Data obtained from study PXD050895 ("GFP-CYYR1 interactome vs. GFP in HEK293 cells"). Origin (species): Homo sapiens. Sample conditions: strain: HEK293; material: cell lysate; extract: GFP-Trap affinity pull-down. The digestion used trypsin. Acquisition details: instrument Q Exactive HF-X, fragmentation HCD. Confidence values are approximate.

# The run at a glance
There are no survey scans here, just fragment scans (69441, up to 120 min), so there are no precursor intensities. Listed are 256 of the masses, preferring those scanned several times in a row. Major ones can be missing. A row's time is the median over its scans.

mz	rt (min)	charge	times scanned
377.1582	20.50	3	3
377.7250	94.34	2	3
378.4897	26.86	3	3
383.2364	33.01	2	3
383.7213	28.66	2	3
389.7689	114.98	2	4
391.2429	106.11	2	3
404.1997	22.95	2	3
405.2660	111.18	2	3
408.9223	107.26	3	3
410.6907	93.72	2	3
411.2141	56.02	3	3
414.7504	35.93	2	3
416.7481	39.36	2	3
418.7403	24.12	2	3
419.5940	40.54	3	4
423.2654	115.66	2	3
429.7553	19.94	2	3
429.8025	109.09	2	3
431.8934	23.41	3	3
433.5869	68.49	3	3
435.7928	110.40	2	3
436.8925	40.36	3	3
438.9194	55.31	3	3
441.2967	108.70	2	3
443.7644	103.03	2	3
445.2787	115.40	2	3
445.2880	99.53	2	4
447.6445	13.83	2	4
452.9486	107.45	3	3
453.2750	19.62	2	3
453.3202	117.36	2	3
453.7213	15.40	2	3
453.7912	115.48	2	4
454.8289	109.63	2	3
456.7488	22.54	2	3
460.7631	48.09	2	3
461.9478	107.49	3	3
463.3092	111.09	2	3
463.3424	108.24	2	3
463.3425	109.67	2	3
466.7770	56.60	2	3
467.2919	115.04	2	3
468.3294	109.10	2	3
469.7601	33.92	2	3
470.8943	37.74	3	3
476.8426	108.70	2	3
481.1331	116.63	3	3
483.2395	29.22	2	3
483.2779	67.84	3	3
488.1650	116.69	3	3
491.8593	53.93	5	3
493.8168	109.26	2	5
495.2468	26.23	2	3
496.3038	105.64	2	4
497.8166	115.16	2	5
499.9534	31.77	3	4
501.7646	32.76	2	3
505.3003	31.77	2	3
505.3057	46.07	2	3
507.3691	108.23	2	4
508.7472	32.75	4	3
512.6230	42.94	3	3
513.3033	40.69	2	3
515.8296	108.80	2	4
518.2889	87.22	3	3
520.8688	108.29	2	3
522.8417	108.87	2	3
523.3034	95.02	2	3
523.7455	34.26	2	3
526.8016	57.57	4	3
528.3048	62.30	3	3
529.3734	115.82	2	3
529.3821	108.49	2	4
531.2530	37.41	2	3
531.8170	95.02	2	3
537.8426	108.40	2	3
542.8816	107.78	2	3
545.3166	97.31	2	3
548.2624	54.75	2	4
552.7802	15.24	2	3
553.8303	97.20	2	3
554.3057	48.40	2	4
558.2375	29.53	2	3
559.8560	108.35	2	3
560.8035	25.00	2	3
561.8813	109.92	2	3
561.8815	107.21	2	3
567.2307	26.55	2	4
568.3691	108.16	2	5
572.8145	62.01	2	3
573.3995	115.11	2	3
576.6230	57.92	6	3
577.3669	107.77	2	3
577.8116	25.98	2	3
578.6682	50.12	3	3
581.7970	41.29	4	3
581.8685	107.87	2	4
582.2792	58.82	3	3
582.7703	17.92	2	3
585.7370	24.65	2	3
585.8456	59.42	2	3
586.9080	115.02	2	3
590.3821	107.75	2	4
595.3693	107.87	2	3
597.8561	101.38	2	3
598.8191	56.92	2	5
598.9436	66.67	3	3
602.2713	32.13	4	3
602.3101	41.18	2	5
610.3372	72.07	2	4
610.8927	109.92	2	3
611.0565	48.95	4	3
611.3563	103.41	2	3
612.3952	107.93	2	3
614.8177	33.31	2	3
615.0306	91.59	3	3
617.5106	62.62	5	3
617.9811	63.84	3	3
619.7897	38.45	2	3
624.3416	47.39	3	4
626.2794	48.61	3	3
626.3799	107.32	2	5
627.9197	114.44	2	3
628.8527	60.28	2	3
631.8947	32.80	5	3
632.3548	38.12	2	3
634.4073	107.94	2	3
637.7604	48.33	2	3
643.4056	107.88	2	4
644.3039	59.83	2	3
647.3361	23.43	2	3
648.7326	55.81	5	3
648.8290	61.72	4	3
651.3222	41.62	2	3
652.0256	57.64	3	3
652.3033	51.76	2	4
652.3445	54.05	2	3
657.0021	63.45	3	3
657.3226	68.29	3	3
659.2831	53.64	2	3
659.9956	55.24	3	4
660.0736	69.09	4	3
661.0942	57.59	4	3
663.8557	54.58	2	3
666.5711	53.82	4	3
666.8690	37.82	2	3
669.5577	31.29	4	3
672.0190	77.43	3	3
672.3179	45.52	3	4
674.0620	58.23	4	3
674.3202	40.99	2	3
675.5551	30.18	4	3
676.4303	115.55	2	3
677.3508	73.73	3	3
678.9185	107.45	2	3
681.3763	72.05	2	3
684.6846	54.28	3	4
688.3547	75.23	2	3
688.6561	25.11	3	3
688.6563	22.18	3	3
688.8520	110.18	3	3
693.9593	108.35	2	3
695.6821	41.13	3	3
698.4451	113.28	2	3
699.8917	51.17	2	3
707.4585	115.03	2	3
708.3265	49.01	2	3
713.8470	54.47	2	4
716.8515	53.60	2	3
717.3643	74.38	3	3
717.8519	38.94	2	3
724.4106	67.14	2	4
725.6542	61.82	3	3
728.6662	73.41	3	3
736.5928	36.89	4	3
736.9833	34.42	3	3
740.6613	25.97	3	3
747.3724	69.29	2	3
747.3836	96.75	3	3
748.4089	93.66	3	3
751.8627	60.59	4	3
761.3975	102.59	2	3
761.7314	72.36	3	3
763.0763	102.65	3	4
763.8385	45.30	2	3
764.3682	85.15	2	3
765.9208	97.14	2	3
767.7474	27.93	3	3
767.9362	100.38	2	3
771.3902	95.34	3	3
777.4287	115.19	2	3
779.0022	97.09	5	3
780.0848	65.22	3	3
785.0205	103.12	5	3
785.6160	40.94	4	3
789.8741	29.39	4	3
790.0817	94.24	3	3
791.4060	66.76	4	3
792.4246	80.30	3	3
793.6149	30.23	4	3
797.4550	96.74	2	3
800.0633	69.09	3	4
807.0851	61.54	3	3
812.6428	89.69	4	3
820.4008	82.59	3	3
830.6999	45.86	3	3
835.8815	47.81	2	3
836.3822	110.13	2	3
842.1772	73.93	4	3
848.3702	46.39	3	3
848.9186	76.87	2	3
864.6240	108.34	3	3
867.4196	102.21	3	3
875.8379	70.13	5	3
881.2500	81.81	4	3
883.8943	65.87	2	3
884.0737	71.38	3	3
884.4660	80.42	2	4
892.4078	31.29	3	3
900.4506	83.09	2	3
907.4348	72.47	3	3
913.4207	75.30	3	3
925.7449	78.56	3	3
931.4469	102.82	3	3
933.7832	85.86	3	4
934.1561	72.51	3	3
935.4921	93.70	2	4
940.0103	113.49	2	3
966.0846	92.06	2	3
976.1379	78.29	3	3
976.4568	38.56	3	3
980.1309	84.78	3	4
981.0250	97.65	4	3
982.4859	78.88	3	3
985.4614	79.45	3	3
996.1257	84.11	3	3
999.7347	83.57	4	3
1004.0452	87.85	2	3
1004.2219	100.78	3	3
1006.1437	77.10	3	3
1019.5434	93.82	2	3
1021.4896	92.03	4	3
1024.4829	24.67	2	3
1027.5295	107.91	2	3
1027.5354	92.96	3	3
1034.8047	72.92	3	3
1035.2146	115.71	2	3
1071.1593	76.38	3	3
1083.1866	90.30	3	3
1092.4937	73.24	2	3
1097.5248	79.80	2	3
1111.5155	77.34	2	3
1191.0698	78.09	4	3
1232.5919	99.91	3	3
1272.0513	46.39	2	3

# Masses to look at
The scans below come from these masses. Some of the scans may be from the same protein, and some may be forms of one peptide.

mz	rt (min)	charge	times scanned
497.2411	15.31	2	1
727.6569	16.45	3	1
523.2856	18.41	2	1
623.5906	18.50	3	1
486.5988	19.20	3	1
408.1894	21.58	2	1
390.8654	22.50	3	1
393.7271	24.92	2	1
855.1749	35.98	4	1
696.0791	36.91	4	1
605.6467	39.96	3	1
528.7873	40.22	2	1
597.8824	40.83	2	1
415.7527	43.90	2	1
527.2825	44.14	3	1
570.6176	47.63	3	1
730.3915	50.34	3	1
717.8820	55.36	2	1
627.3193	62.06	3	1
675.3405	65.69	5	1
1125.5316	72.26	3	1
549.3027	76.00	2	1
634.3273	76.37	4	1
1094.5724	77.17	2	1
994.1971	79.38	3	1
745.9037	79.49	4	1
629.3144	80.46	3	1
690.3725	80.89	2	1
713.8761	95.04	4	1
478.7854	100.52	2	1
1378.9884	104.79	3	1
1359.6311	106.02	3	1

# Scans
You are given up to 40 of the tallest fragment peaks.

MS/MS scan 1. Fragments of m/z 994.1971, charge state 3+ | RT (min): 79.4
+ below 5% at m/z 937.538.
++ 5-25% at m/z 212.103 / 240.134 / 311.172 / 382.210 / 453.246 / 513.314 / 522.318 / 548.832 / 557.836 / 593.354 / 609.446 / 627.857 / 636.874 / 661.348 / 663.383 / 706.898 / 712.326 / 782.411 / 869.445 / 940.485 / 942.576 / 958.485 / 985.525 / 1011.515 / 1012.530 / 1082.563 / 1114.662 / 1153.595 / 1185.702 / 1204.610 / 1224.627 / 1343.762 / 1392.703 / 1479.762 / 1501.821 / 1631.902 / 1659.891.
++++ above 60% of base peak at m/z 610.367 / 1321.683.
Identified fragments: {"513.31": "y5+", "610.37": "y6+ +P", "782.41": "y8+ +GD", "869.45": "y9+ +S", "940.49": "y10+ +A", "1011.52": "y11+ +A", "1082.56": "y12+ +A", "1153.60": "y13+ +A", "1224.63": "y14+ +A", "1321.68": "y15+ +P", "661.35": "y15++", "1392.70": "y16+ +A", "1479.76": "y17+ +S", "609.45": "b5+", "942.58": "b8+ +FAD", "522.32": "b9++ +T", "1114.66": "b10+ +A", "557.84": "b10++", "1185.70": "b11+ +A", "593.35": "b11++", "636.87": "b12++ +S", "1343.76": "b13+ +A", "1501.82": "b15+ +SA", "1659.89": "b17+ +SA", "985.53": "b21++", "548.83": "b10-H2O++", "627.86": "b12-H2O++", "663.38": "b13-H2O++", "706.90": "b14-H2O++", "1012.53": "b22-NH3++", "1631.90": "a17+", "240.13": "APA internal", "311.17": "APAA internal", "382.21": "PAAAA internal", "453.25": "PAAAAA internal"}
Best hit: RLLLLFADTAASASASAPAAAAASGDPGPALR (prob. 0.99)
Source protein: Lysine-specific demethylase 3B (KDM3B, Q7LBC6)

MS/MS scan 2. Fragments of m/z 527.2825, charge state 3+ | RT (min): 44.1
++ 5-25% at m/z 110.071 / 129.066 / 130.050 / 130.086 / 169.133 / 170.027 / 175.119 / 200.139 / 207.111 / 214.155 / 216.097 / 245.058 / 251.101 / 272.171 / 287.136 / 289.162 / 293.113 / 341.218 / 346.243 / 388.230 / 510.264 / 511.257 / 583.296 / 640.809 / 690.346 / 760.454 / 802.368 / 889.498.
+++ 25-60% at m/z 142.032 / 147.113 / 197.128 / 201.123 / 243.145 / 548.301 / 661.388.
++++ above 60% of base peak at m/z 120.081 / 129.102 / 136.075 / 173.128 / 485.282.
Identified fragments: {"147.11": "y1+ +K", "346.24": "y3+ +AK", "548.30": "y5+ +SD", "661.39": "y6+ +L", "760.45": "y7+ +V", "889.50": "y8+ +E", "129.10": "y1-H2O+", "130.09": "y1-NH3+", "510.26": "b5-H2O+", "802.37": "b7-H2O+", "214.16": "a2+", "287.14": "SQA internal", "136.08": "Y immonium"}
Best hit: QISQAYEVLSDAKK (prob. 0.90)
Source protein: DnaJ homolog subfamily A member 1 (DNAJA1, P31689)

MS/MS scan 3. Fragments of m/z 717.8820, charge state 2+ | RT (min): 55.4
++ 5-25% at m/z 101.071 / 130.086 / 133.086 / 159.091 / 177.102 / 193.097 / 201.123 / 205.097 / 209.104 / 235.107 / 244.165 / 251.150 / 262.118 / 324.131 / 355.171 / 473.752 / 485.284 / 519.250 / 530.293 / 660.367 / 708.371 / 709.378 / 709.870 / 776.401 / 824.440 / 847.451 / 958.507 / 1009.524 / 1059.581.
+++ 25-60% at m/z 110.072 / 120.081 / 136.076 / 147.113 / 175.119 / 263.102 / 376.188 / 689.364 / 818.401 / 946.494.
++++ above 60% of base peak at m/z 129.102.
Identified fragments: {"175.12": "y1+ +R", "519.25": "y4+ +ESQ", "689.36": "y6+ +AV", "818.40": "y7+ +E", "946.49": "y8+ +K", "473.75": "y8++", "1059.58": "y9+ +L", "530.29": "y9++", "660.37": "y11++ +FL", "263.10": "b2+ +DF", "376.19": "b3+ +L", "235.11": "a2+", "709.38": "prec-NH3++", "101.07": "Q immonium", "120.08": "F immonium"}
Best hit: DFLLKEAVESQR (prob. 0.99)
Source protein: Alpha-taxilin (TXLNA, P40222)

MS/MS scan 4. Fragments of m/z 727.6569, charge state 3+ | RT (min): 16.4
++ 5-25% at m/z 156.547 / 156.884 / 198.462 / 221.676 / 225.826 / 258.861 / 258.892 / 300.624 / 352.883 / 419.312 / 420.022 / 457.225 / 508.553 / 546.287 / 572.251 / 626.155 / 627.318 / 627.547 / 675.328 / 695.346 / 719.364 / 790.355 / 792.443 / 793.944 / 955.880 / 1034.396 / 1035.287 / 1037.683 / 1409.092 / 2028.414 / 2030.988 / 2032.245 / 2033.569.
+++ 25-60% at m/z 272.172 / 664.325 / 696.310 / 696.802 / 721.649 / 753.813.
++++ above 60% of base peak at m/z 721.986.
Identified fragments: {"272.17": "y2+ +PR", "546.29": "y4+ +HH", "675.33": "y5+ +E", "790.36": "y6+ +D", "457.23": "b7++", "696.31": "b11++", "753.81": "b12++ +D", "721.65": "prec-H2O+++", "721.99": "prec-NH3+++"}
Best hit: RRHYNGEAYEDDEHHPR (prob. 0.90)
Source protein: DnaJ homolog subfamily A member 1 (DNAJA1, P31689)

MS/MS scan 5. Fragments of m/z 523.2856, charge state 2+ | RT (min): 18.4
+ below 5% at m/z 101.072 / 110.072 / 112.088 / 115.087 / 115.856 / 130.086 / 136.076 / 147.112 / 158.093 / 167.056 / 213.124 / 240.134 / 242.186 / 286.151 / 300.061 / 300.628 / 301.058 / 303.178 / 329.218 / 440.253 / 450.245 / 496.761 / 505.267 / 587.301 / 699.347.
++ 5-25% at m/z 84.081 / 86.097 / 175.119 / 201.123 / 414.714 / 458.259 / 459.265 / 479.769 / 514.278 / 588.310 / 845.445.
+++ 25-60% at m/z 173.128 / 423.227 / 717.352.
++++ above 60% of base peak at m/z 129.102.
Identified fragments: {"175.12": "y1+ +R", "303.18": "y2+ +Q", "459.27": "y4+ +GV", "588.31": "y5+ +E", "717.35": "y6+ +E", "845.45": "y7+ +K", "423.23": "y7++", "479.77": "y8++ +L", "201.12": "b2+ +SL", "329.22": "b3+ +K", "458.26": "b4+ +E", "587.30": "b5+ +E", "158.09": "y1-NH3+", "286.15": "y2-NH3+", "699.35": "y6-H2O+", "414.71": "y7-NH3++", "440.25": "b4-H2O+", "173.13": "a2+", "514.28": "prec-H2O++", "242.19": "LK internal", "84.08": "K-NH3 immonium", "86.10": "L/I immonium", "101.07": "Q immonium", "112.09": "R-NH3 immonium"}
Best hit: SLKEEGVQR (prob. 0.99)
Source protein: Alpha-taxilin (TXLNA, P40222)

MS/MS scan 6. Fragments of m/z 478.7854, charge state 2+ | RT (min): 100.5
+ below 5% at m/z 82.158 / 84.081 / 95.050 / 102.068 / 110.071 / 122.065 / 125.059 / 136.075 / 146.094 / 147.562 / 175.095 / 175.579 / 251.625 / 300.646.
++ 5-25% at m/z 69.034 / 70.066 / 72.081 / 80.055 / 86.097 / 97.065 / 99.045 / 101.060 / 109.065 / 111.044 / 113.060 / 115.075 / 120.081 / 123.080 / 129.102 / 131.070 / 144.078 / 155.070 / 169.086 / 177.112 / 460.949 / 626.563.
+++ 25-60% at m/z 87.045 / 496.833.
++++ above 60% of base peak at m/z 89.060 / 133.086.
Identified fragments: -
Best hit: no confident match

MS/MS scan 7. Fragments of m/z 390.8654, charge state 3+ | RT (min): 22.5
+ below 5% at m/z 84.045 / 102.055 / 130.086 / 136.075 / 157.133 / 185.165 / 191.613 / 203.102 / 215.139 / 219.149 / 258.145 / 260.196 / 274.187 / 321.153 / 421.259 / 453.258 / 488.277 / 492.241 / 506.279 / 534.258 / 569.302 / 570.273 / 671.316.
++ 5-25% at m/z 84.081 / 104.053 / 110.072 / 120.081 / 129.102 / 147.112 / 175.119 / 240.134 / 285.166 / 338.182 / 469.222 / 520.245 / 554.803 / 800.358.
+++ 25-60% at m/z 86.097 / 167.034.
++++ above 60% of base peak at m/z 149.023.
Identified fragments: {"175.12": "y1+ +R", "338.18": "y2+ +Y", "469.22": "y3+ +M", "570.27": "y4+ +T", "671.32": "y5+ +T", "800.36": "y6+ +E", "321.15": "y2-NH3+", "520.25": "y8-H2O++", "215.14": "a2+", "84.05": "E-H2O immonium", "84.08": "K-NH3 immonium", "86.10": "L/I immonium", "102.06": "E immonium", "104.05": "M immonium", "136.08": "Y immonium"}
Best hit: LEKETTMYR (prob. 0.99)
Source protein: Alpha-taxilin (TXLNA, P40222)

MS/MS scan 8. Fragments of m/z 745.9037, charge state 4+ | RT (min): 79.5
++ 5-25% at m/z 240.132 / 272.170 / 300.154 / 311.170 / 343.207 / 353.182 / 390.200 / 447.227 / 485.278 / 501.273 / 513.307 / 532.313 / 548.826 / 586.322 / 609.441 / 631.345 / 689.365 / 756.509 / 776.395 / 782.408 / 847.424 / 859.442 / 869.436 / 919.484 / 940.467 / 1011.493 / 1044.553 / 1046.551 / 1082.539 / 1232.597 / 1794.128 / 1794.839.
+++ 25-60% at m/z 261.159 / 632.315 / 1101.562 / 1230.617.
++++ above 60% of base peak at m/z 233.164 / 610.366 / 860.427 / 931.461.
The same neutral mass as scan 1, in a different charge state and at about the same time. The peaks in common include that scan's b5+, y5+, y6+, y8+, y9+, y10+ and y12+.
Identified fragments: {"513.31": "y5+", "610.37": "y6+ +P", "782.41": "y8+ +GD", "869.44": "y9+ +S", "940.47": "y10+ +A", "1082.54": "y12+ +AA", "609.44": "b5+", "756.51": "b6+ +F", "1011.49": "y24-NH3++", "548.83": "b10-H2O++", "240.13": "APA internal", "311.17": "APAA internal"}
Best hit: RLLLLFADTAASASASAPAAAAASGDPGPALR (prob. 0.90)
Source protein: Lysine-specific demethylase 3B (KDM3B, Q7LBC6)
Probable second peptide in the scan: FLEGLALDMGTAPR (2+, m/z 745.88): b2+ 261.16, y2+ 272.17, y3+ 343.21, b3+ 390.20, y5+ 501.27, y6+ 632.32, b8+ 859.44, y9+ 931.46, y11+ 1101.56

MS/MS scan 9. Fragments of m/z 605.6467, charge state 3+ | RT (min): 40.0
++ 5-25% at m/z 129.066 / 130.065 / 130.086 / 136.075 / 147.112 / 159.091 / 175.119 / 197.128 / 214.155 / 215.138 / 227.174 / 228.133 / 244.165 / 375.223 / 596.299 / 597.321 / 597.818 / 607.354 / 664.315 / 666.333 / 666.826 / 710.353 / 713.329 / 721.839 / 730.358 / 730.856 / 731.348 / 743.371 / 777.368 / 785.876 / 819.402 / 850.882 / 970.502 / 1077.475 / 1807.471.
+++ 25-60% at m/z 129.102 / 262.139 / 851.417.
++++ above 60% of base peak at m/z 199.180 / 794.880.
Identified fragments: {"147.11": "y1+ +K", "262.14": "y2+ +D", "375.22": "y3+ +I", "666.33": "y10++", "730.36": "y11++ +Q", "794.88": "y12++ +E", "851.42": "y13++ +I", "227.17": "b2+ +LI", "129.10": "y1-H2O+", "130.09": "y1-NH3+", "721.84": "y11-NH3++", "785.88": "y12-H2O++", "199.18": "a2+", "136.08": "Y immonium", "730.86": "y11++ iso1"}
Best hit: LIEQYELREEHIDK (prob. 0.99)
Source protein: Alpha-taxilin (TXLNA, P40222)

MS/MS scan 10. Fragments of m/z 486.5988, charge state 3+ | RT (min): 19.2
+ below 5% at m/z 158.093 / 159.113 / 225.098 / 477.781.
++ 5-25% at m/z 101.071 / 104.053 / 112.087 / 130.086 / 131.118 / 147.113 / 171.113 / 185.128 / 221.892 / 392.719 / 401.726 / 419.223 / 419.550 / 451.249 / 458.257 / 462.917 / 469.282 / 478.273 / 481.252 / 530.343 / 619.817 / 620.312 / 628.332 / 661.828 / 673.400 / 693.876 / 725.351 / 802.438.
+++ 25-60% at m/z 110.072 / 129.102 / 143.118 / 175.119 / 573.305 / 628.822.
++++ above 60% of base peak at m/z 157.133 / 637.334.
Identified fragments: {"175.12": "y1+ +R", "530.34": "y4+ +LNK", "458.26": "y7++ +RND", "573.31": "y9++ +TE", "637.33": "y10++ +Q", "693.88": "y11++ +L", "462.92": "y11+++", "185.13": "b2+ +AL", "158.09": "y1-NH3+", "628.82": "y10-NH3++", "157.13": "a2+", "101.07": "Q immonium", "112.09": "R-NH3 immonium"}
Best hit: ALQTERNDLNKR (prob. 0.99)
Source protein: Alpha-taxilin (TXLNA, P40222)

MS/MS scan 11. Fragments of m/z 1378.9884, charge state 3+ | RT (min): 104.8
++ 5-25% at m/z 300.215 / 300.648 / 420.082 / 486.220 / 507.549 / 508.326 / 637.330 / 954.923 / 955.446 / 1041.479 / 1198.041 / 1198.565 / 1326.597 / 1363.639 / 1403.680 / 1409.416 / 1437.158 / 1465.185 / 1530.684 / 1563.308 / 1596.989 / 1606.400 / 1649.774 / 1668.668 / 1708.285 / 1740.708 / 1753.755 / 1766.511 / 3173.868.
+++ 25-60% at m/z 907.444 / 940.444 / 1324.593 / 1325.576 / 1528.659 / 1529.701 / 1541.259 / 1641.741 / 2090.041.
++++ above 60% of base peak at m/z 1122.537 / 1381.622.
Identified fragments: {"940.44": "y8+", "1041.48": "y9+ +T", "1324.59": "y12+ +PEG", "1381.62": "y13+ +G", "1528.66": "y14+ +F", "1641.74": "y15+ +I", "486.22": "b4+", "907.44": "b9+", "1122.54": "b12+ +SGA", "1363.64": "y13-H2O+"}
Best hit: LQEDPPAGVSGAPSENNIM(ox)VWNAVIFGPEGTPFEDGTFK as its M+1 isotope (prob. 0.45); LQEDPPAGVSGAPSENN(deam)IM(ox)VWNAVIFGPEGTPFEDGTFK (prob. 0.05); LQEDPPAGVSGAPSEN(deam)NIM(ox)VWNAVIFGPEGTPFEDGTFK (prob. 0.05)
The extra dalton could be deamidation or an isotope peak.
Source protein: Ubiquitin-conjugating enzyme E2 A (UBE2A, P49459), if the peptide is right

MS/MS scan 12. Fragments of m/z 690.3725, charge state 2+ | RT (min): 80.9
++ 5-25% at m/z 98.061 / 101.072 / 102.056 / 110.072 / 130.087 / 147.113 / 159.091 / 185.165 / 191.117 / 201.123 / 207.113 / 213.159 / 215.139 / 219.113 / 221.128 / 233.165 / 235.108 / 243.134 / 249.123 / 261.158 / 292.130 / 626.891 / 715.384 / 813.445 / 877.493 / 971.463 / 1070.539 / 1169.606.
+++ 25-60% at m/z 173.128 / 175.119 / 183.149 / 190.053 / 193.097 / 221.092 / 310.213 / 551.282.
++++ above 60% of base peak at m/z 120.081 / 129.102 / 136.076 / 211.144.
Identified fragments: {"147.11": "y1+ +K", "551.28": "y5+", "971.46": "y9+", "1070.54": "y10+ +V", "1169.61": "y11+ +V", "211.14": "b2+ +PL", "310.21": "b3+ +V", "129.10": "y1-H2O+", "130.09": "y1-NH3+", "183.15": "a2+", "185.17": "LV-CO internal", "213.16": "LV internal", "120.08": "F immonium", "136.08": "Y immonium"}
Best hit: PLVVFCGLPYSGK (prob. 0.90)
Source protein: Protein KTI12 homolog (KTI12, Q96EK9)

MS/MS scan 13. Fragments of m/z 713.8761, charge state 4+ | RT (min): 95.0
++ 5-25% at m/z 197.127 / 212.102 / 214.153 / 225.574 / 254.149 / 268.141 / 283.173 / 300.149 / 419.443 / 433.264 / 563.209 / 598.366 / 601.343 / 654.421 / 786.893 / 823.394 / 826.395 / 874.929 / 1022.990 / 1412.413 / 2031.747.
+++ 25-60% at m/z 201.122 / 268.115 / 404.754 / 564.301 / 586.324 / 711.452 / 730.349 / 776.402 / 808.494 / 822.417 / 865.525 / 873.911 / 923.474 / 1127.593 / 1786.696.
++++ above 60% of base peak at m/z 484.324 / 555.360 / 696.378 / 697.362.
Identified fragments: {"484.32": "y4+", "555.36": "y5+ +A", "654.42": "y6+ +V", "711.45": "y7+ +G", "808.49": "y8+ +P", "404.75": "y8++", "865.53": "y9+ +G", "433.26": "y9++", "563.21": "b5+", "730.35": "b13++", "786.89": "b14++ +L", "822.42": "b15++ +A", "873.91": "b16++ +C", "1022.99": "b19++ +LQG", "197.13": "VP internal", "212.10": "GPG internal", "254.15": "PGV internal"}
Best hit: FDDGQVPEHLLHALACLQGPGVAPVLR (prob. 0.90)
Source protein: DALR anticodon-binding domain-containing protein 3 (DALRD3, Q5D0E6)

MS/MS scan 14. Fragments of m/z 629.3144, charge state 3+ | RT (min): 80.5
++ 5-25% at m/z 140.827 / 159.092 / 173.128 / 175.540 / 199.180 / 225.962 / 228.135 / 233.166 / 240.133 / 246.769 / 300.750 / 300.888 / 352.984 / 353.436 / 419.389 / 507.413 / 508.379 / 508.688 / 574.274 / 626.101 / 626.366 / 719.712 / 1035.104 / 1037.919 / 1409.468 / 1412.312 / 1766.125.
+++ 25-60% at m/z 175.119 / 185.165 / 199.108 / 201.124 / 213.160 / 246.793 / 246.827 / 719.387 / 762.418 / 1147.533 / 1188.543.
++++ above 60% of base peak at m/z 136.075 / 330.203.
Identified fragments: -
Best hit: no peptide assigned

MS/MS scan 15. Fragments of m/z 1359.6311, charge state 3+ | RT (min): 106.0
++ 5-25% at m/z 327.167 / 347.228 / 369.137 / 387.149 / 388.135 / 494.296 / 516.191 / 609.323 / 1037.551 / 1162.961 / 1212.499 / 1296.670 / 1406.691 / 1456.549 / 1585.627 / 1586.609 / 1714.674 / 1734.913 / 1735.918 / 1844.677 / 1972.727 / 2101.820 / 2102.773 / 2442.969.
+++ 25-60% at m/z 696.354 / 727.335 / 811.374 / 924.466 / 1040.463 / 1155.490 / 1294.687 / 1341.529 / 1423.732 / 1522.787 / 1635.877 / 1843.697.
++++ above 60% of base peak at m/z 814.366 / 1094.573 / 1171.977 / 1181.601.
Identified fragments: {"347.23": "y3+ +LSK", "494.30": "y4+ +F", "609.32": "y5+ +D", "696.35": "y6+ +S", "811.37": "y7+ +D", "924.47": "y8+ +I", "1037.55": "y9+ +I", "1094.57": "y10+ +G", "1181.60": "y11+ +S", "1294.69": "y12+ +L", "1423.73": "y13+ +E", "1522.79": "y14+ +V", "1635.88": "y15+ +L", "327.17": "b4+", "727.34": "b7+ +DER", "814.37": "b8+ +S", "1040.46": "b10+ +PE", "1155.49": "b11+ +D", "1212.50": "b12+ +G", "1585.63": "b15+ +EDE", "1714.67": "b16+ +E", "1843.70": "b17+ +E", "1972.73": "b18+ +E", "2101.82": "b19+ +E", "1171.98": "b21++ +QL", "1406.69": "y13-NH3+", "1162.96": "b21-H2O++", "369.14": "EEQ-H2O internal", "387.15": "EEQ internal", "388.14": "EEE internal", "516.19": "EEEQ internal"}
Best hit: (ac)-AAAADERSPEDGEDEEEEEQLVLVELSGIIDSDFLSK (prob. 0.99)
Source protein: General transcription factor 3C polypeptide 6 (GTF3C6, Q969F1)

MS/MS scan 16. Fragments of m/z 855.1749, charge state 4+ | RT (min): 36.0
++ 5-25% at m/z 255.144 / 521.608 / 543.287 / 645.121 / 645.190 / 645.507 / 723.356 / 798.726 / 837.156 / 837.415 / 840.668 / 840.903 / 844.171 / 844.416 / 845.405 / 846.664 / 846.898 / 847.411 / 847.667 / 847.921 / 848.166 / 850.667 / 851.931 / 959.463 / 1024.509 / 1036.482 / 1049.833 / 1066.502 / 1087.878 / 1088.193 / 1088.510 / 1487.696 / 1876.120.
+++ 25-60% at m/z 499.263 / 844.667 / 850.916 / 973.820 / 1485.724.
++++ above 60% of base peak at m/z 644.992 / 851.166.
Identified fragments: {"543.29": "y5+", "1024.51": "y11+", "521.61": "y15+++", "644.99": "y19+++", "845.41": "y25+++", "973.82": "y30+++", "1087.88": "y33+++ +VQD", "499.26": "b4+", "1485.72": "b15+", "723.36": "b21+++", "798.73": "b23+++ +PE", "255.14": "y2-NH3+", "837.42": "y16-H2O++", "1066.50": "y21-NH3++", "850.67": "prec-H2O++++", "850.92": "prec-NH3++++", "851.17": "prec-NH3++++ iso1"}
Best hit: RVQDLSAGGQGSLTDSGPERRPEGPGAQAPSSPR (prob. 0.60)
Source protein: Alpha-taxilin (TXLNA, P40222), if the peptide is right

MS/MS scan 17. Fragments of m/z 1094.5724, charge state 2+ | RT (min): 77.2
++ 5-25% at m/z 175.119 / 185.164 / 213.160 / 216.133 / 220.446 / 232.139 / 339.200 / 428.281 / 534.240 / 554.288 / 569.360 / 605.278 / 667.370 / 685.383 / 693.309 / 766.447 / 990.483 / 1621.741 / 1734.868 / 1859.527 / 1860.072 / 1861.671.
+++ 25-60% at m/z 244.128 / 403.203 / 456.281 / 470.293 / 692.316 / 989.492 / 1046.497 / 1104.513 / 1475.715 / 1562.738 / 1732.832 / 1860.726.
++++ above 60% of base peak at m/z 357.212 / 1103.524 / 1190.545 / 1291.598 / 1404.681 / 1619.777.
Identified fragments: {"175.12": "y1+ +R", "232.14": "y2+ +G", "403.20": "y4+ +GN", "534.24": "y5+ +M", "605.28": "y6+ +A", "692.32": "y7+ +S", "989.49": "y10+ +PSL", "1046.50": "y11+ +G", "1103.52": "y12+ +G", "1190.55": "y13+ +S", "1291.60": "y14+ +T", "1404.68": "y15+ +L", "1475.72": "y16+ +A", "1562.74": "y17+ +S", "1619.78": "y18+ +G", "1732.83": "y19+ +L", "213.16": "b2+ +LV", "357.21": "b4+ +SG", "456.28": "b5+ +V", "569.36": "b6+ +L", "339.20": "b4-H2O+", "766.45": "b9-H2O+", "185.16": "a2+", "428.28": "a5+", "244.13": "VSG internal"}
Best hit: LVSGVLGSALTSGGPSLSAMGNGR (prob. 0.99)
Source protein: Lysine-specific demethylase 3B (KDM3B, Q7LBC6)

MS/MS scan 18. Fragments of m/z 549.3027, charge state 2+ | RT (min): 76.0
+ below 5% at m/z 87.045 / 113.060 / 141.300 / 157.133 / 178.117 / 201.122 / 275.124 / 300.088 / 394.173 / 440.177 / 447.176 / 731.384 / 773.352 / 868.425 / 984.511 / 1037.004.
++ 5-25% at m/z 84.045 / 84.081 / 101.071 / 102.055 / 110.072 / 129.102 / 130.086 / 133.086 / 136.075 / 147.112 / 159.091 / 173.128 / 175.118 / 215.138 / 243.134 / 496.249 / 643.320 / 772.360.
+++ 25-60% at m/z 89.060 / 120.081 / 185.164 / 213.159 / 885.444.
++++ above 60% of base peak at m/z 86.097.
Identified fragments: {"175.12": "y1+ +R", "496.25": "y4+ +FSS", "643.32": "y5+ +F", "772.36": "y6+ +E", "885.44": "y7+ +L", "984.51": "y8+ +V", "213.16": "b2+ +LV", "868.43": "y7-NH3+", "185.16": "a2+", "215.14": "LE-CO internal", "243.13": "LE internal", "84.05": "E-H2O immonium", "86.10": "L/I immonium", "102.06": "E immonium", "120.08": "F immonium"}
Best hit: LVLEFFSSR (prob. 0.99)
Source protein: Anaphase-promoting complex subunit 1 (ANAPC1, Q9H1A4)

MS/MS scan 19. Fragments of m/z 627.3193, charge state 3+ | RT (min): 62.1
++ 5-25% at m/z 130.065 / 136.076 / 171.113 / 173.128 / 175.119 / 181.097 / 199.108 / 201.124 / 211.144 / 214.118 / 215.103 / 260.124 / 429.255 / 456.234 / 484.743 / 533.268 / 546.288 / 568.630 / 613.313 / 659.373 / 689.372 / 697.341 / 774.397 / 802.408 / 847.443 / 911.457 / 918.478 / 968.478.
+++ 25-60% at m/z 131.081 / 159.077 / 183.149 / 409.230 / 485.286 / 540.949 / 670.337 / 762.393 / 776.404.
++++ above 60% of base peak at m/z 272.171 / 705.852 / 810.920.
Identified fragments: -
Best hit: unassigned

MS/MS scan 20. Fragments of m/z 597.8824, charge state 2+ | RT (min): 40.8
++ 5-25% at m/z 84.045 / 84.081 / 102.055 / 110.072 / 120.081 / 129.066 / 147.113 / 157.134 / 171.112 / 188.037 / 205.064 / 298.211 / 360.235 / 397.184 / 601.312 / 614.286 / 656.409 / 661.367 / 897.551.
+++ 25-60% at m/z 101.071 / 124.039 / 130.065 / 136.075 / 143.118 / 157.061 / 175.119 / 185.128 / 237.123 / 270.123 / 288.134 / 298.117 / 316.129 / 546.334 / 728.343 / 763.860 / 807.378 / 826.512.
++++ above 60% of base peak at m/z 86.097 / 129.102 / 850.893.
Identified fragments: {"147.11": "y1+ +K", "656.41": "y6+", "826.51": "y8+ +GI", "897.55": "y9+ +A", "185.13": "b2+ +LA", "298.21": "b3+ +L", "129.10": "y1-H2O+", "157.13": "a2+", "84.05": "Q-NH3 immonium", "84.08": "K-NH3 immonium", "86.10": "L/I immonium", "101.07": "Q immonium"}
Best hit: LALAGIGQPVKK (prob. 0.90)
Source protein: Targeting protein for Xklp2 (TPX2, Q9ULW0)

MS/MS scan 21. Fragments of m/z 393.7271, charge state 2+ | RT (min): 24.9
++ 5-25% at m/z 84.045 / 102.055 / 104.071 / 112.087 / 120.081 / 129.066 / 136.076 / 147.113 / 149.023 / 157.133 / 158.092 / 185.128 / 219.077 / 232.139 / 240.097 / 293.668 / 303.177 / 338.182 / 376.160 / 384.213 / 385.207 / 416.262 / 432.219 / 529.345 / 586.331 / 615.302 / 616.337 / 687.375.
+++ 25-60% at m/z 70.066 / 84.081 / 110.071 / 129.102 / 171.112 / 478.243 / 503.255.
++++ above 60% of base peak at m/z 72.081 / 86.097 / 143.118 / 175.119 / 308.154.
Identified fragments: {"175.12": "y1+ +R", "232.14": "y2+ +G", "432.22": "y4+ +AE", "503.26": "y5+ +A", "616.34": "y6+ +L", "687.38": "y7+ +A", "171.11": "b2+ +VA", "158.09": "y1-NH3+", "143.12": "a2+", "157.13": "AL-CO internal", "185.13": "AL internal", "385.21": "LAAE internal", "72.08": "V immonium", "84.05": "E-H2O immonium", "86.10": "L/I immonium", "102.06": "E immonium", "112.09": "R-NH3 immonium"}
Best hit: VALAAEGR (prob. 0.98)
Source protein: Protein KTI12 homolog (KTI12, Q96EK9)

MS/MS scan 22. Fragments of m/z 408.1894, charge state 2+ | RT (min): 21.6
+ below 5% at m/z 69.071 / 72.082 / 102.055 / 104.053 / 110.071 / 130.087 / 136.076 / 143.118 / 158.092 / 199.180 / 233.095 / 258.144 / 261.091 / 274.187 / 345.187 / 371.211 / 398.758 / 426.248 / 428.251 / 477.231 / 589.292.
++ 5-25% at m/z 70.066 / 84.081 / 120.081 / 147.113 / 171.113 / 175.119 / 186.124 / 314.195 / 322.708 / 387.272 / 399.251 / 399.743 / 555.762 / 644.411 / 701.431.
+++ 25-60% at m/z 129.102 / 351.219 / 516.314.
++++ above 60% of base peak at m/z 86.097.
Identified fragments: {"175.12": "y1+ +R", "426.25": "y4+ +PGP", "261.09": "b2+ +ME", "158.09": "y1-NH3+", "233.10": "a2+", "70.07": "P immonium", "102.06": "E immonium", "104.05": "M immonium"}
Best hit: MEEPGPR (prob. 0.90)
Source protein: MRN complex-interacting protein (MRNIP, Q6NTE8)

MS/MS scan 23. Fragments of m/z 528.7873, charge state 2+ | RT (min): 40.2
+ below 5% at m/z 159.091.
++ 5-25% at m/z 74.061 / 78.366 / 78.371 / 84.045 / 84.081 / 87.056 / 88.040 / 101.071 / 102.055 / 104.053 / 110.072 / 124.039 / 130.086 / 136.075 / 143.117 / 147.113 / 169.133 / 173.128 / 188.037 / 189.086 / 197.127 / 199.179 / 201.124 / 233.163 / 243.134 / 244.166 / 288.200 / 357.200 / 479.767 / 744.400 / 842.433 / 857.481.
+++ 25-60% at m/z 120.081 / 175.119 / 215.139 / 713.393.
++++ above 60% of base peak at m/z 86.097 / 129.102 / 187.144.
Identified fragments: {"175.12": "y1+ +R", "713.39": "y6+", "357.20": "y6++", "842.43": "y7+ +E", "215.14": "b2+ +TL", "197.13": "b2-H2O+", "74.06": "a1+", "187.14": "a2+", "243.13": "LE internal", "84.05": "E-H2O immonium", "86.10": "L/I immonium", "101.07": "Q immonium", "102.06": "E immonium"}
Best hit: TLEPQELAR (prob. 0.90)
Source protein: Ataxin-2-like protein (ATXN2L, Q8WWM7)

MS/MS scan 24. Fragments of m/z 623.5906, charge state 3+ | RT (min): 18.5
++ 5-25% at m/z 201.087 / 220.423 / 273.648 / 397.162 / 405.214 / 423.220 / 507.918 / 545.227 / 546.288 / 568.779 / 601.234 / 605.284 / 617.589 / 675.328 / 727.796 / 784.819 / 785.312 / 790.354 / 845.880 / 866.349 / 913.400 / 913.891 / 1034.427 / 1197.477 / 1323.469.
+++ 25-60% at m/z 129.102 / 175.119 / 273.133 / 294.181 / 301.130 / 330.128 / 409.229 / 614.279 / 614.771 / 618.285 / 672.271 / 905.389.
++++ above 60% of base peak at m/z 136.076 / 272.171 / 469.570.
Against scan 4, the neutral mass is about 312.20 Da lighter. The peaks in common include scan 4's y2+, y4+, y5+ and y6+.
Identified fragments: {"175.12": "y1+ +R", "272.17": "y2+ +P", "409.23": "y3+ +H", "546.29": "y4+ +H", "273.65": "y4++", "675.33": "y5+ +E", "790.35": "y6+ +D", "905.39": "y7+ +D", "1034.43": "y8+ +E", "1197.48": "y9+ +Y", "727.80": "y12++ +GEA", "784.82": "y13++ +N", "866.35": "y14++ +Y", "301.13": "b2+ +HY", "601.23": "b5+ +NGE", "672.27": "b6+ +A", "1323.47": "b11+", "397.16": "b3-H2O+", "273.13": "a2+", "617.59": "prec-H2O+++", "201.09": "EA internal", "136.08": "Y immonium"}
Best hit: HYNGEAYEDDEHHPR (prob. 0.99)
Source protein: DnaJ homolog subfamily A member 1 (DNAJA1, P31689)

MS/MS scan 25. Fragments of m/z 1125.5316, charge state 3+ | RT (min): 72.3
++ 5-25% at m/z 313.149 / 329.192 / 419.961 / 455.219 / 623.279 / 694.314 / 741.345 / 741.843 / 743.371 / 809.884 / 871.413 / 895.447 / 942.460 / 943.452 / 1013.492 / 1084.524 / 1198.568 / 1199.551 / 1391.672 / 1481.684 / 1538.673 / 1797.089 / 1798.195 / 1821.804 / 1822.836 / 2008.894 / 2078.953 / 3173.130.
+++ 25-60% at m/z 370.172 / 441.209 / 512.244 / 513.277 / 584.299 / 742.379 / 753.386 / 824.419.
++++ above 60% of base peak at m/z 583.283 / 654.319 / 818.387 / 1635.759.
Identified fragments: {"329.19": "y3+ +PGR", "513.28": "y5+ +PS", "742.38": "y8+ +GTA", "871.41": "y9+ +E", "942.46": "y10+ +A", "1013.49": "y11+ +A", "1084.52": "y12+ +A", "1198.57": "y13+ +N", "1481.68": "y16+ +PGE", "741.35": "y16++", "1635.76": "y18+ +PG", "818.39": "y18++", "1821.80": "y20+ +GE", "2078.95": "y23+ +AGE", "313.15": "b3+ +(ac)-AAQ", "370.17": "b4+ +G", "441.21": "b5+ +A", "512.24": "b6+ +A", "583.28": "b7+ +A", "654.32": "b8+ +A", "753.39": "b9+ +V", "824.42": "b10+ +A", "895.45": "b11+ +A", "809.88": "y18-NH3++", "741.84": "y16++ iso1"}
Best hit: (ac)-AAQGAAAAVAAGTSGVAGEGEPGPGENAAAEGTAPSPGR (prob. 0.99)
Source protein: Histone acetyltransferase KAT8 (KAT8, Q9H7Z6)

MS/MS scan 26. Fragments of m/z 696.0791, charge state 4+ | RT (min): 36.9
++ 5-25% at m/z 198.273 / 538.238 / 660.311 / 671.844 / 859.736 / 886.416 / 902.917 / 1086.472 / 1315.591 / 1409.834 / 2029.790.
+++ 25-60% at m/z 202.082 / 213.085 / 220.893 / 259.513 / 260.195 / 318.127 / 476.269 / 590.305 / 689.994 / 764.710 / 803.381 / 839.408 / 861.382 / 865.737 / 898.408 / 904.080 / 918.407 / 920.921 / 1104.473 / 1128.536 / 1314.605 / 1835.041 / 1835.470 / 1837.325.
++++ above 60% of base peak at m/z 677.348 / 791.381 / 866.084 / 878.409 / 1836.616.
Identified fragments: {"260.20": "y2+ +LK", "476.27": "y4+ +SE", "590.31": "y5+ +N", "677.35": "y6+ +S", "791.38": "y7+ +N", "878.41": "y8+ +S", "839.41": "y16++", "764.71": "y21+++", "865.74": "y24+++ +STD", "904.08": "y25+++ +D", "1104.47": "b10+", "1314.61": "b12+ +PL", "660.31": "y6-NH3+", "861.38": "y8-NH3+", "1086.47": "b10-H2O+", "202.08": "SN internal"}
Best hit: ADSTDIRSEEPLKTDSSASNSNSELK (prob. 0.90)
Source protein: Lysine-specific demethylase 3B (KDM3B, Q7LBC6)

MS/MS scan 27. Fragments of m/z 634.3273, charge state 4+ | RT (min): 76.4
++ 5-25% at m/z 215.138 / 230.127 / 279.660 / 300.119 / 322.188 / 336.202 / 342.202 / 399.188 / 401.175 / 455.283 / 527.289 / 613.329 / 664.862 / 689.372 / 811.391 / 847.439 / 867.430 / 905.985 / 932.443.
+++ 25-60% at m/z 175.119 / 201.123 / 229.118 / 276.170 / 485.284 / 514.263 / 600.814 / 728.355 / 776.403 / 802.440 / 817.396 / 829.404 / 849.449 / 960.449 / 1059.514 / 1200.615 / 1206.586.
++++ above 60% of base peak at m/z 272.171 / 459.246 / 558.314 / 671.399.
Identified fragments: {"175.12": "y1+ +R", "322.19": "y2+ +F", "459.25": "y3+ +H", "230.13": "y3++", "558.31": "y4+ +V", "279.66": "y4++", "671.40": "y5+ +L", "336.20": "y5++", "802.44": "y6+ +M", "1200.62": "y10+", "600.81": "y10++", "664.86": "y11++ +K", "401.18": "b3+ +RED", "514.26": "b4+ +I", "613.33": "b5+ +V", "728.36": "b6+ +D", "829.40": "b7+ +T", "960.45": "b8+ +M", "1059.51": "b9+ +V", "1206.59": "b10+ +F", "817.40": "b14++", "932.44": "b16++ +VM", "811.39": "b7-H2O+", "201.12": "DI-CO internal", "229.12": "DI internal", "276.17": "FK internal", "300.12": "PSD internal", "399.19": "PSDV internal"}
Best hit: REDIVDTMVFKPSDVMLVHFR (prob. 0.99)
Source protein: Ataxin-2-like protein (ATXN2L, Q8WWM7)

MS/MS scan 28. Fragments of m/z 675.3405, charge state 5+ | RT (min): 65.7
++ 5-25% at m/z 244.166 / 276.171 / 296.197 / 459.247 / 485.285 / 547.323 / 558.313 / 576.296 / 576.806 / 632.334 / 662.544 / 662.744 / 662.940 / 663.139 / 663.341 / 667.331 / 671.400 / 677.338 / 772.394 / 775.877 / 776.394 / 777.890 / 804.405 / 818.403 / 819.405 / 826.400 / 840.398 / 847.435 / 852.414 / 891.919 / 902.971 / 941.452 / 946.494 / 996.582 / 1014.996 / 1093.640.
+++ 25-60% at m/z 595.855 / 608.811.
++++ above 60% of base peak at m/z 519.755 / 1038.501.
Compared with scan 27, this peptide measures about 838.39 Da heavier. Recurring here: scan 27's y3+, y4+ and y5+.
Identified fragments: {"459.25": "y3+ +HFR", "558.31": "y4+ +V", "671.40": "y5+ +L", "608.81": "y10++", "775.88": "b15++", "826.40": "b16++ +T", "891.92": "b17++ +M", "941.45": "b18++ +V", "1015.00": "b19++ +F", "819.41": "b23+++", "852.41": "b24+++ +V", "576.81": "y10-CH4SO++", "902.97": "y15-H2O++", "662.54": "prec-CH4SO^5", "662.74": "prec-CH4SO^5 iso1", "662.94": "prec-CH4SO^5 iso2", "663.14": "prec-CH4SO^5 iso3"}
Best hit: ASEPAGGPRREDIVDTMVFKPSDVM(ox)LVHFR (prob. 0.90)
Source protein: Ataxin-2-like protein (ATXN2L, Q8WWM7)

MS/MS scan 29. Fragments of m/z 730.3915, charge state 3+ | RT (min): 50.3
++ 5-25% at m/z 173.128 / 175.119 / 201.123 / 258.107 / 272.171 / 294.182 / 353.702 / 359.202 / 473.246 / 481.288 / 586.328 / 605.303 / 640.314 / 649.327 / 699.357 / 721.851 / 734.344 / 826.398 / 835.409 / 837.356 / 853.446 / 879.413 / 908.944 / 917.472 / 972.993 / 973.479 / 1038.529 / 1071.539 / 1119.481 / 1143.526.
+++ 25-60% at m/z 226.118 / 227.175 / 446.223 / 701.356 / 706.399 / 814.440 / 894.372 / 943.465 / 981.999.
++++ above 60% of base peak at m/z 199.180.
Compared with scan 9, this peptide measures about 374.23 Da heavier. Shared peaks include that scan's b2+. Shifted by that mass, divided by the ion's charge: scan 9's y10++ to 853.45 (y13++ here), y11++ to 917.47 (y14++ here), y12++ to 982.00 (y15++ here), y13++ to 1038.53 (y16++ here).
Identified fragments: {"294.18": "y2+ +FK", "853.45": "y13++", "917.47": "y14++ +Q", "982.00": "y15++ +E", "1038.53": "y16++ +I", "227.18": "b2+ +LI", "972.99": "y15-H2O++", "973.48": "y15-NH3++", "826.40": "b13-NH3++", "199.18": "a2+"}
Best hit: LIEQYELREEHIDKVFK (prob. 0.90)
Source protein: Alpha-taxilin (TXLNA, P40222)
Probable second peptide in the scan: YRDVAECGPQQELDLNSPR (3+, m/z 730.68): y1+ 175.12, y2+ 272.17, y3+ 359.20, y4+ 473.25, y5+ 586.33, b5+ 605.30, y6+ 701.36, b6+ 734.34, y7+ 814.44, b7+ 837.36, b8+ 894.37, y9+ 1071.54, b10+ 1119.48

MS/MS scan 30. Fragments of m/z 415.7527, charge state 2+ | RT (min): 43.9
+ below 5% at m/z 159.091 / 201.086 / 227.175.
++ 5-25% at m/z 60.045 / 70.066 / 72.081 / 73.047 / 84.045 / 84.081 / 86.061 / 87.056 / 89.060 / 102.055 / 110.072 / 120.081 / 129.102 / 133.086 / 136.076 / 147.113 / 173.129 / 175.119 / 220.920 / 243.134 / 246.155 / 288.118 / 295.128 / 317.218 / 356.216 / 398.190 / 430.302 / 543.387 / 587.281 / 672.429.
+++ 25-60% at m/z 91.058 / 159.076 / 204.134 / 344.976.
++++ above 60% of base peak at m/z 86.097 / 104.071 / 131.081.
Identified fragments: {"147.11": "y1+ +K", "204.13": "y2+ +G", "317.22": "y3+ +L", "430.30": "y4+ +L", "543.39": "y5+ +L", "672.43": "y6+ +E", "159.08": "b2+ +SA", "288.12": "b3+ +E", "129.10": "y1-H2O+", "60.05": "a1+", "131.08": "a2+", "201.09": "AE internal", "227.18": "LL internal", "243.13": "EL internal", "356.22": "ELL internal", "84.05": "E-H2O immonium", "84.08": "K-NH3 immonium", "86.10": "L/I immonium", "102.06": "E immonium"}
Best hit: SAELLLGK (prob. 0.99)
Source protein: Lysine-specific demethylase 3B (KDM3B, Q7LBC6)

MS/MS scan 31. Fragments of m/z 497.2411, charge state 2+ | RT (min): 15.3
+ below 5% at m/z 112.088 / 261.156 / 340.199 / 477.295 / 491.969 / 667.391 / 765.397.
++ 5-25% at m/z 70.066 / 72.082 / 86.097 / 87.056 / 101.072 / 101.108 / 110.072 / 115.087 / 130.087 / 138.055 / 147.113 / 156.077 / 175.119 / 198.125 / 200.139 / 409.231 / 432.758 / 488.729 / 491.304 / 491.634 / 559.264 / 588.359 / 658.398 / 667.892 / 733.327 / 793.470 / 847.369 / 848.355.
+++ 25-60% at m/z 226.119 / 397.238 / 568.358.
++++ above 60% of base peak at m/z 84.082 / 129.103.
Identified fragments: {"147.11": "y1+ +K", "261.16": "y2+ +N", "559.26": "b4+", "733.33": "b6+ +SS", "847.37": "b7+ +N", "129.10": "y1-H2O+", "130.09": "y1-NH3+", "488.73": "prec-NH3++", "84.08": "K-NH3 immonium", "87.06": "N immonium", "101.11": "K immonium", "112.09": "R-NH3 immonium"}
Best hit: SRWESSNK (prob. 0.90)
Source protein: Alpha-taxilin (TXLNA, P40222)

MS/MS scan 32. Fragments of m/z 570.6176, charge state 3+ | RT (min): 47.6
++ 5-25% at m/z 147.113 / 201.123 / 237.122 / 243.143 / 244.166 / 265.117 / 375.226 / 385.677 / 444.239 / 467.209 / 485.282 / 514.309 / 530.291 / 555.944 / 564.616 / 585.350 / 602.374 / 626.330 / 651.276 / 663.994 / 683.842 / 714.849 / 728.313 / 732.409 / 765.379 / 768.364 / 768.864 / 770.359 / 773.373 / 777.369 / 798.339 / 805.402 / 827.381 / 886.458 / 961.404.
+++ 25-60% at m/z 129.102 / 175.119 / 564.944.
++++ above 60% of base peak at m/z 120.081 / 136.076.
Identified fragments: {"175.12": "y1+ +R", "602.37": "y5+", "375.23": "y6++ +F", "530.29": "y8++ +FY", "444.24": "y10+++ +RD", "265.12": "b2+ +YT", "651.28": "b5+ +DRD", "798.34": "b6+ +F", "961.40": "b7+ +Y", "768.36": "b12++", "514.31": "y4-NH3+", "585.35": "y5-NH3+", "732.41": "y6-NH3+", "714.85": "y11-NH3++", "765.38": "y12-NH3++", "237.12": "a2+", "564.62": "prec-H2O+++", "564.94": "prec-NH3+++", "201.12": "SI internal", "120.08": "F immonium", "136.08": "Y immonium", "768.86": "b12++ iso1"}
Best hit: YTDRDFYFASIRR (prob. 0.99)
Source protein: Mitochondrial ribosome and complex I assembly factor AltMIEF1 (MIEF1, L0R8F8)

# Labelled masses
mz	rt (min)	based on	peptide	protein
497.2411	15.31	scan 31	SRWESSNK	TXLNA
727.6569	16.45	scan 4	RRHYNGEAYEDDEHHPR	DNAJA1
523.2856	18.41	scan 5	SLKEEGVQR	TXLNA
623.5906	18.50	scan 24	HYNGEAYEDDEHHPR	DNAJA1
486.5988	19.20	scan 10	ALQTERNDLNKR	TXLNA
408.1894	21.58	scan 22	MEEPGPR	MRNIP
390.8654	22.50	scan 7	LEKETTMYR	TXLNA
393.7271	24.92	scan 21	VALAAEGR	KTI12
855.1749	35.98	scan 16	RVQDLSAGGQGSLTDSGPERRPEGPGAQAPSSPR (uncertain)	TXLNA, if the peptide is right
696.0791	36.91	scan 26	ADSTDIRSEEPLKTDSSASNSNSELK	KDM3B
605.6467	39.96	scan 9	LIEQYELREEHIDK	TXLNA
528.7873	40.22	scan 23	TLEPQELAR	ATXN2L
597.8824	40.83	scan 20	LALAGIGQPVKK	TPX2
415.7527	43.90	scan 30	SAELLLGK	KDM3B
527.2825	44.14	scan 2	QISQAYEVLSDAKK	DNAJA1
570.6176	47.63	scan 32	YTDRDFYFASIRR	MIEF1
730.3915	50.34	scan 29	LIEQYELREEHIDKVFK	TXLNA
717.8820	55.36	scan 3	DFLLKEAVESQR	TXLNA
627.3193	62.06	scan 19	unknown	-
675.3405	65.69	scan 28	ASEPAGGPRREDIVDTMVFKPSDVM(ox)LVHFR	ATXN2L
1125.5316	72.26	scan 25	(ac)-AAQGAAAAVAAGTSGVAGEGEPGPGENAAAEGTAPSPGR	KAT8
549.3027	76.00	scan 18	LVLEFFSSR	ANAPC1
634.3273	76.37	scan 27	REDIVDTMVFKPSDVMLVHFR	ATXN2L
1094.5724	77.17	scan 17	LVSGVLGSALTSGGPSLSAMGNGR	KDM3B
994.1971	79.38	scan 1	RLLLLFADTAASASASAPAAAAASGDPGPALR	KDM3B
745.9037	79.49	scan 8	RLLLLFADTAASASASAPAAAAASGDPGPALR	KDM3B
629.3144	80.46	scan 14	unknown	-
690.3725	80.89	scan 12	PLVVFCGLPYSGK	KTI12
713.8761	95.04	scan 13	FDDGQVPEHLLHALACLQGPGVAPVLR	DALRD3
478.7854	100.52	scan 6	unknown	-
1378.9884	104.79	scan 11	LQEDPPAGVSGAPSENNIM(ox)VWNAVIFGPEGTPFEDGTFK as its M+1 isotope (only a guess)	UBE2A, if the peptide is right
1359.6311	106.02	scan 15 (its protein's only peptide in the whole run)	(ac)-AAAADERSPEDGEDEEEEEQLVLVELSGIIDSDFLSK	GTF3C6 (rests on one peptide)

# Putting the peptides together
- Scans 1, 8, 17, 26 and 30: 4 peptides of Lysine-specific demethylase 3B (KDM3B, Q7LBC6). These scans cover residues 12-43, 701-724, 852-859 and 1181-1206 of its 1761 residues.
- Scans 2, 4 and 24: 3 peptides of DnaJ homolog subfamily A member 1 (DNAJA1, P31689). These scans cover residues 47-60 and 373-389 of its 397 residues.
- Scans 3, 5, 7, 9, 10, 29 and 31: 7 peptides of Alpha-taxilin (TXLNA, P40222). These scans cover residues 254-262, 312-328, 360-371, 425-441 and 473-484 of its 546 residues. Scan 16 may belong here too.
- Scans 12 and 21: 2 peptides of Protein KTI12 homolog (KTI12, Q96EK9). These scans cover residues 2-14 and 23-30 of its 354 residues.
- Scans 23, 27 and 28: 3 peptides of Ataxin-2-like protein (ATXN2L, Q8WWM7). These scans cover residues 167-196 and 517-525 of its 1075 residues.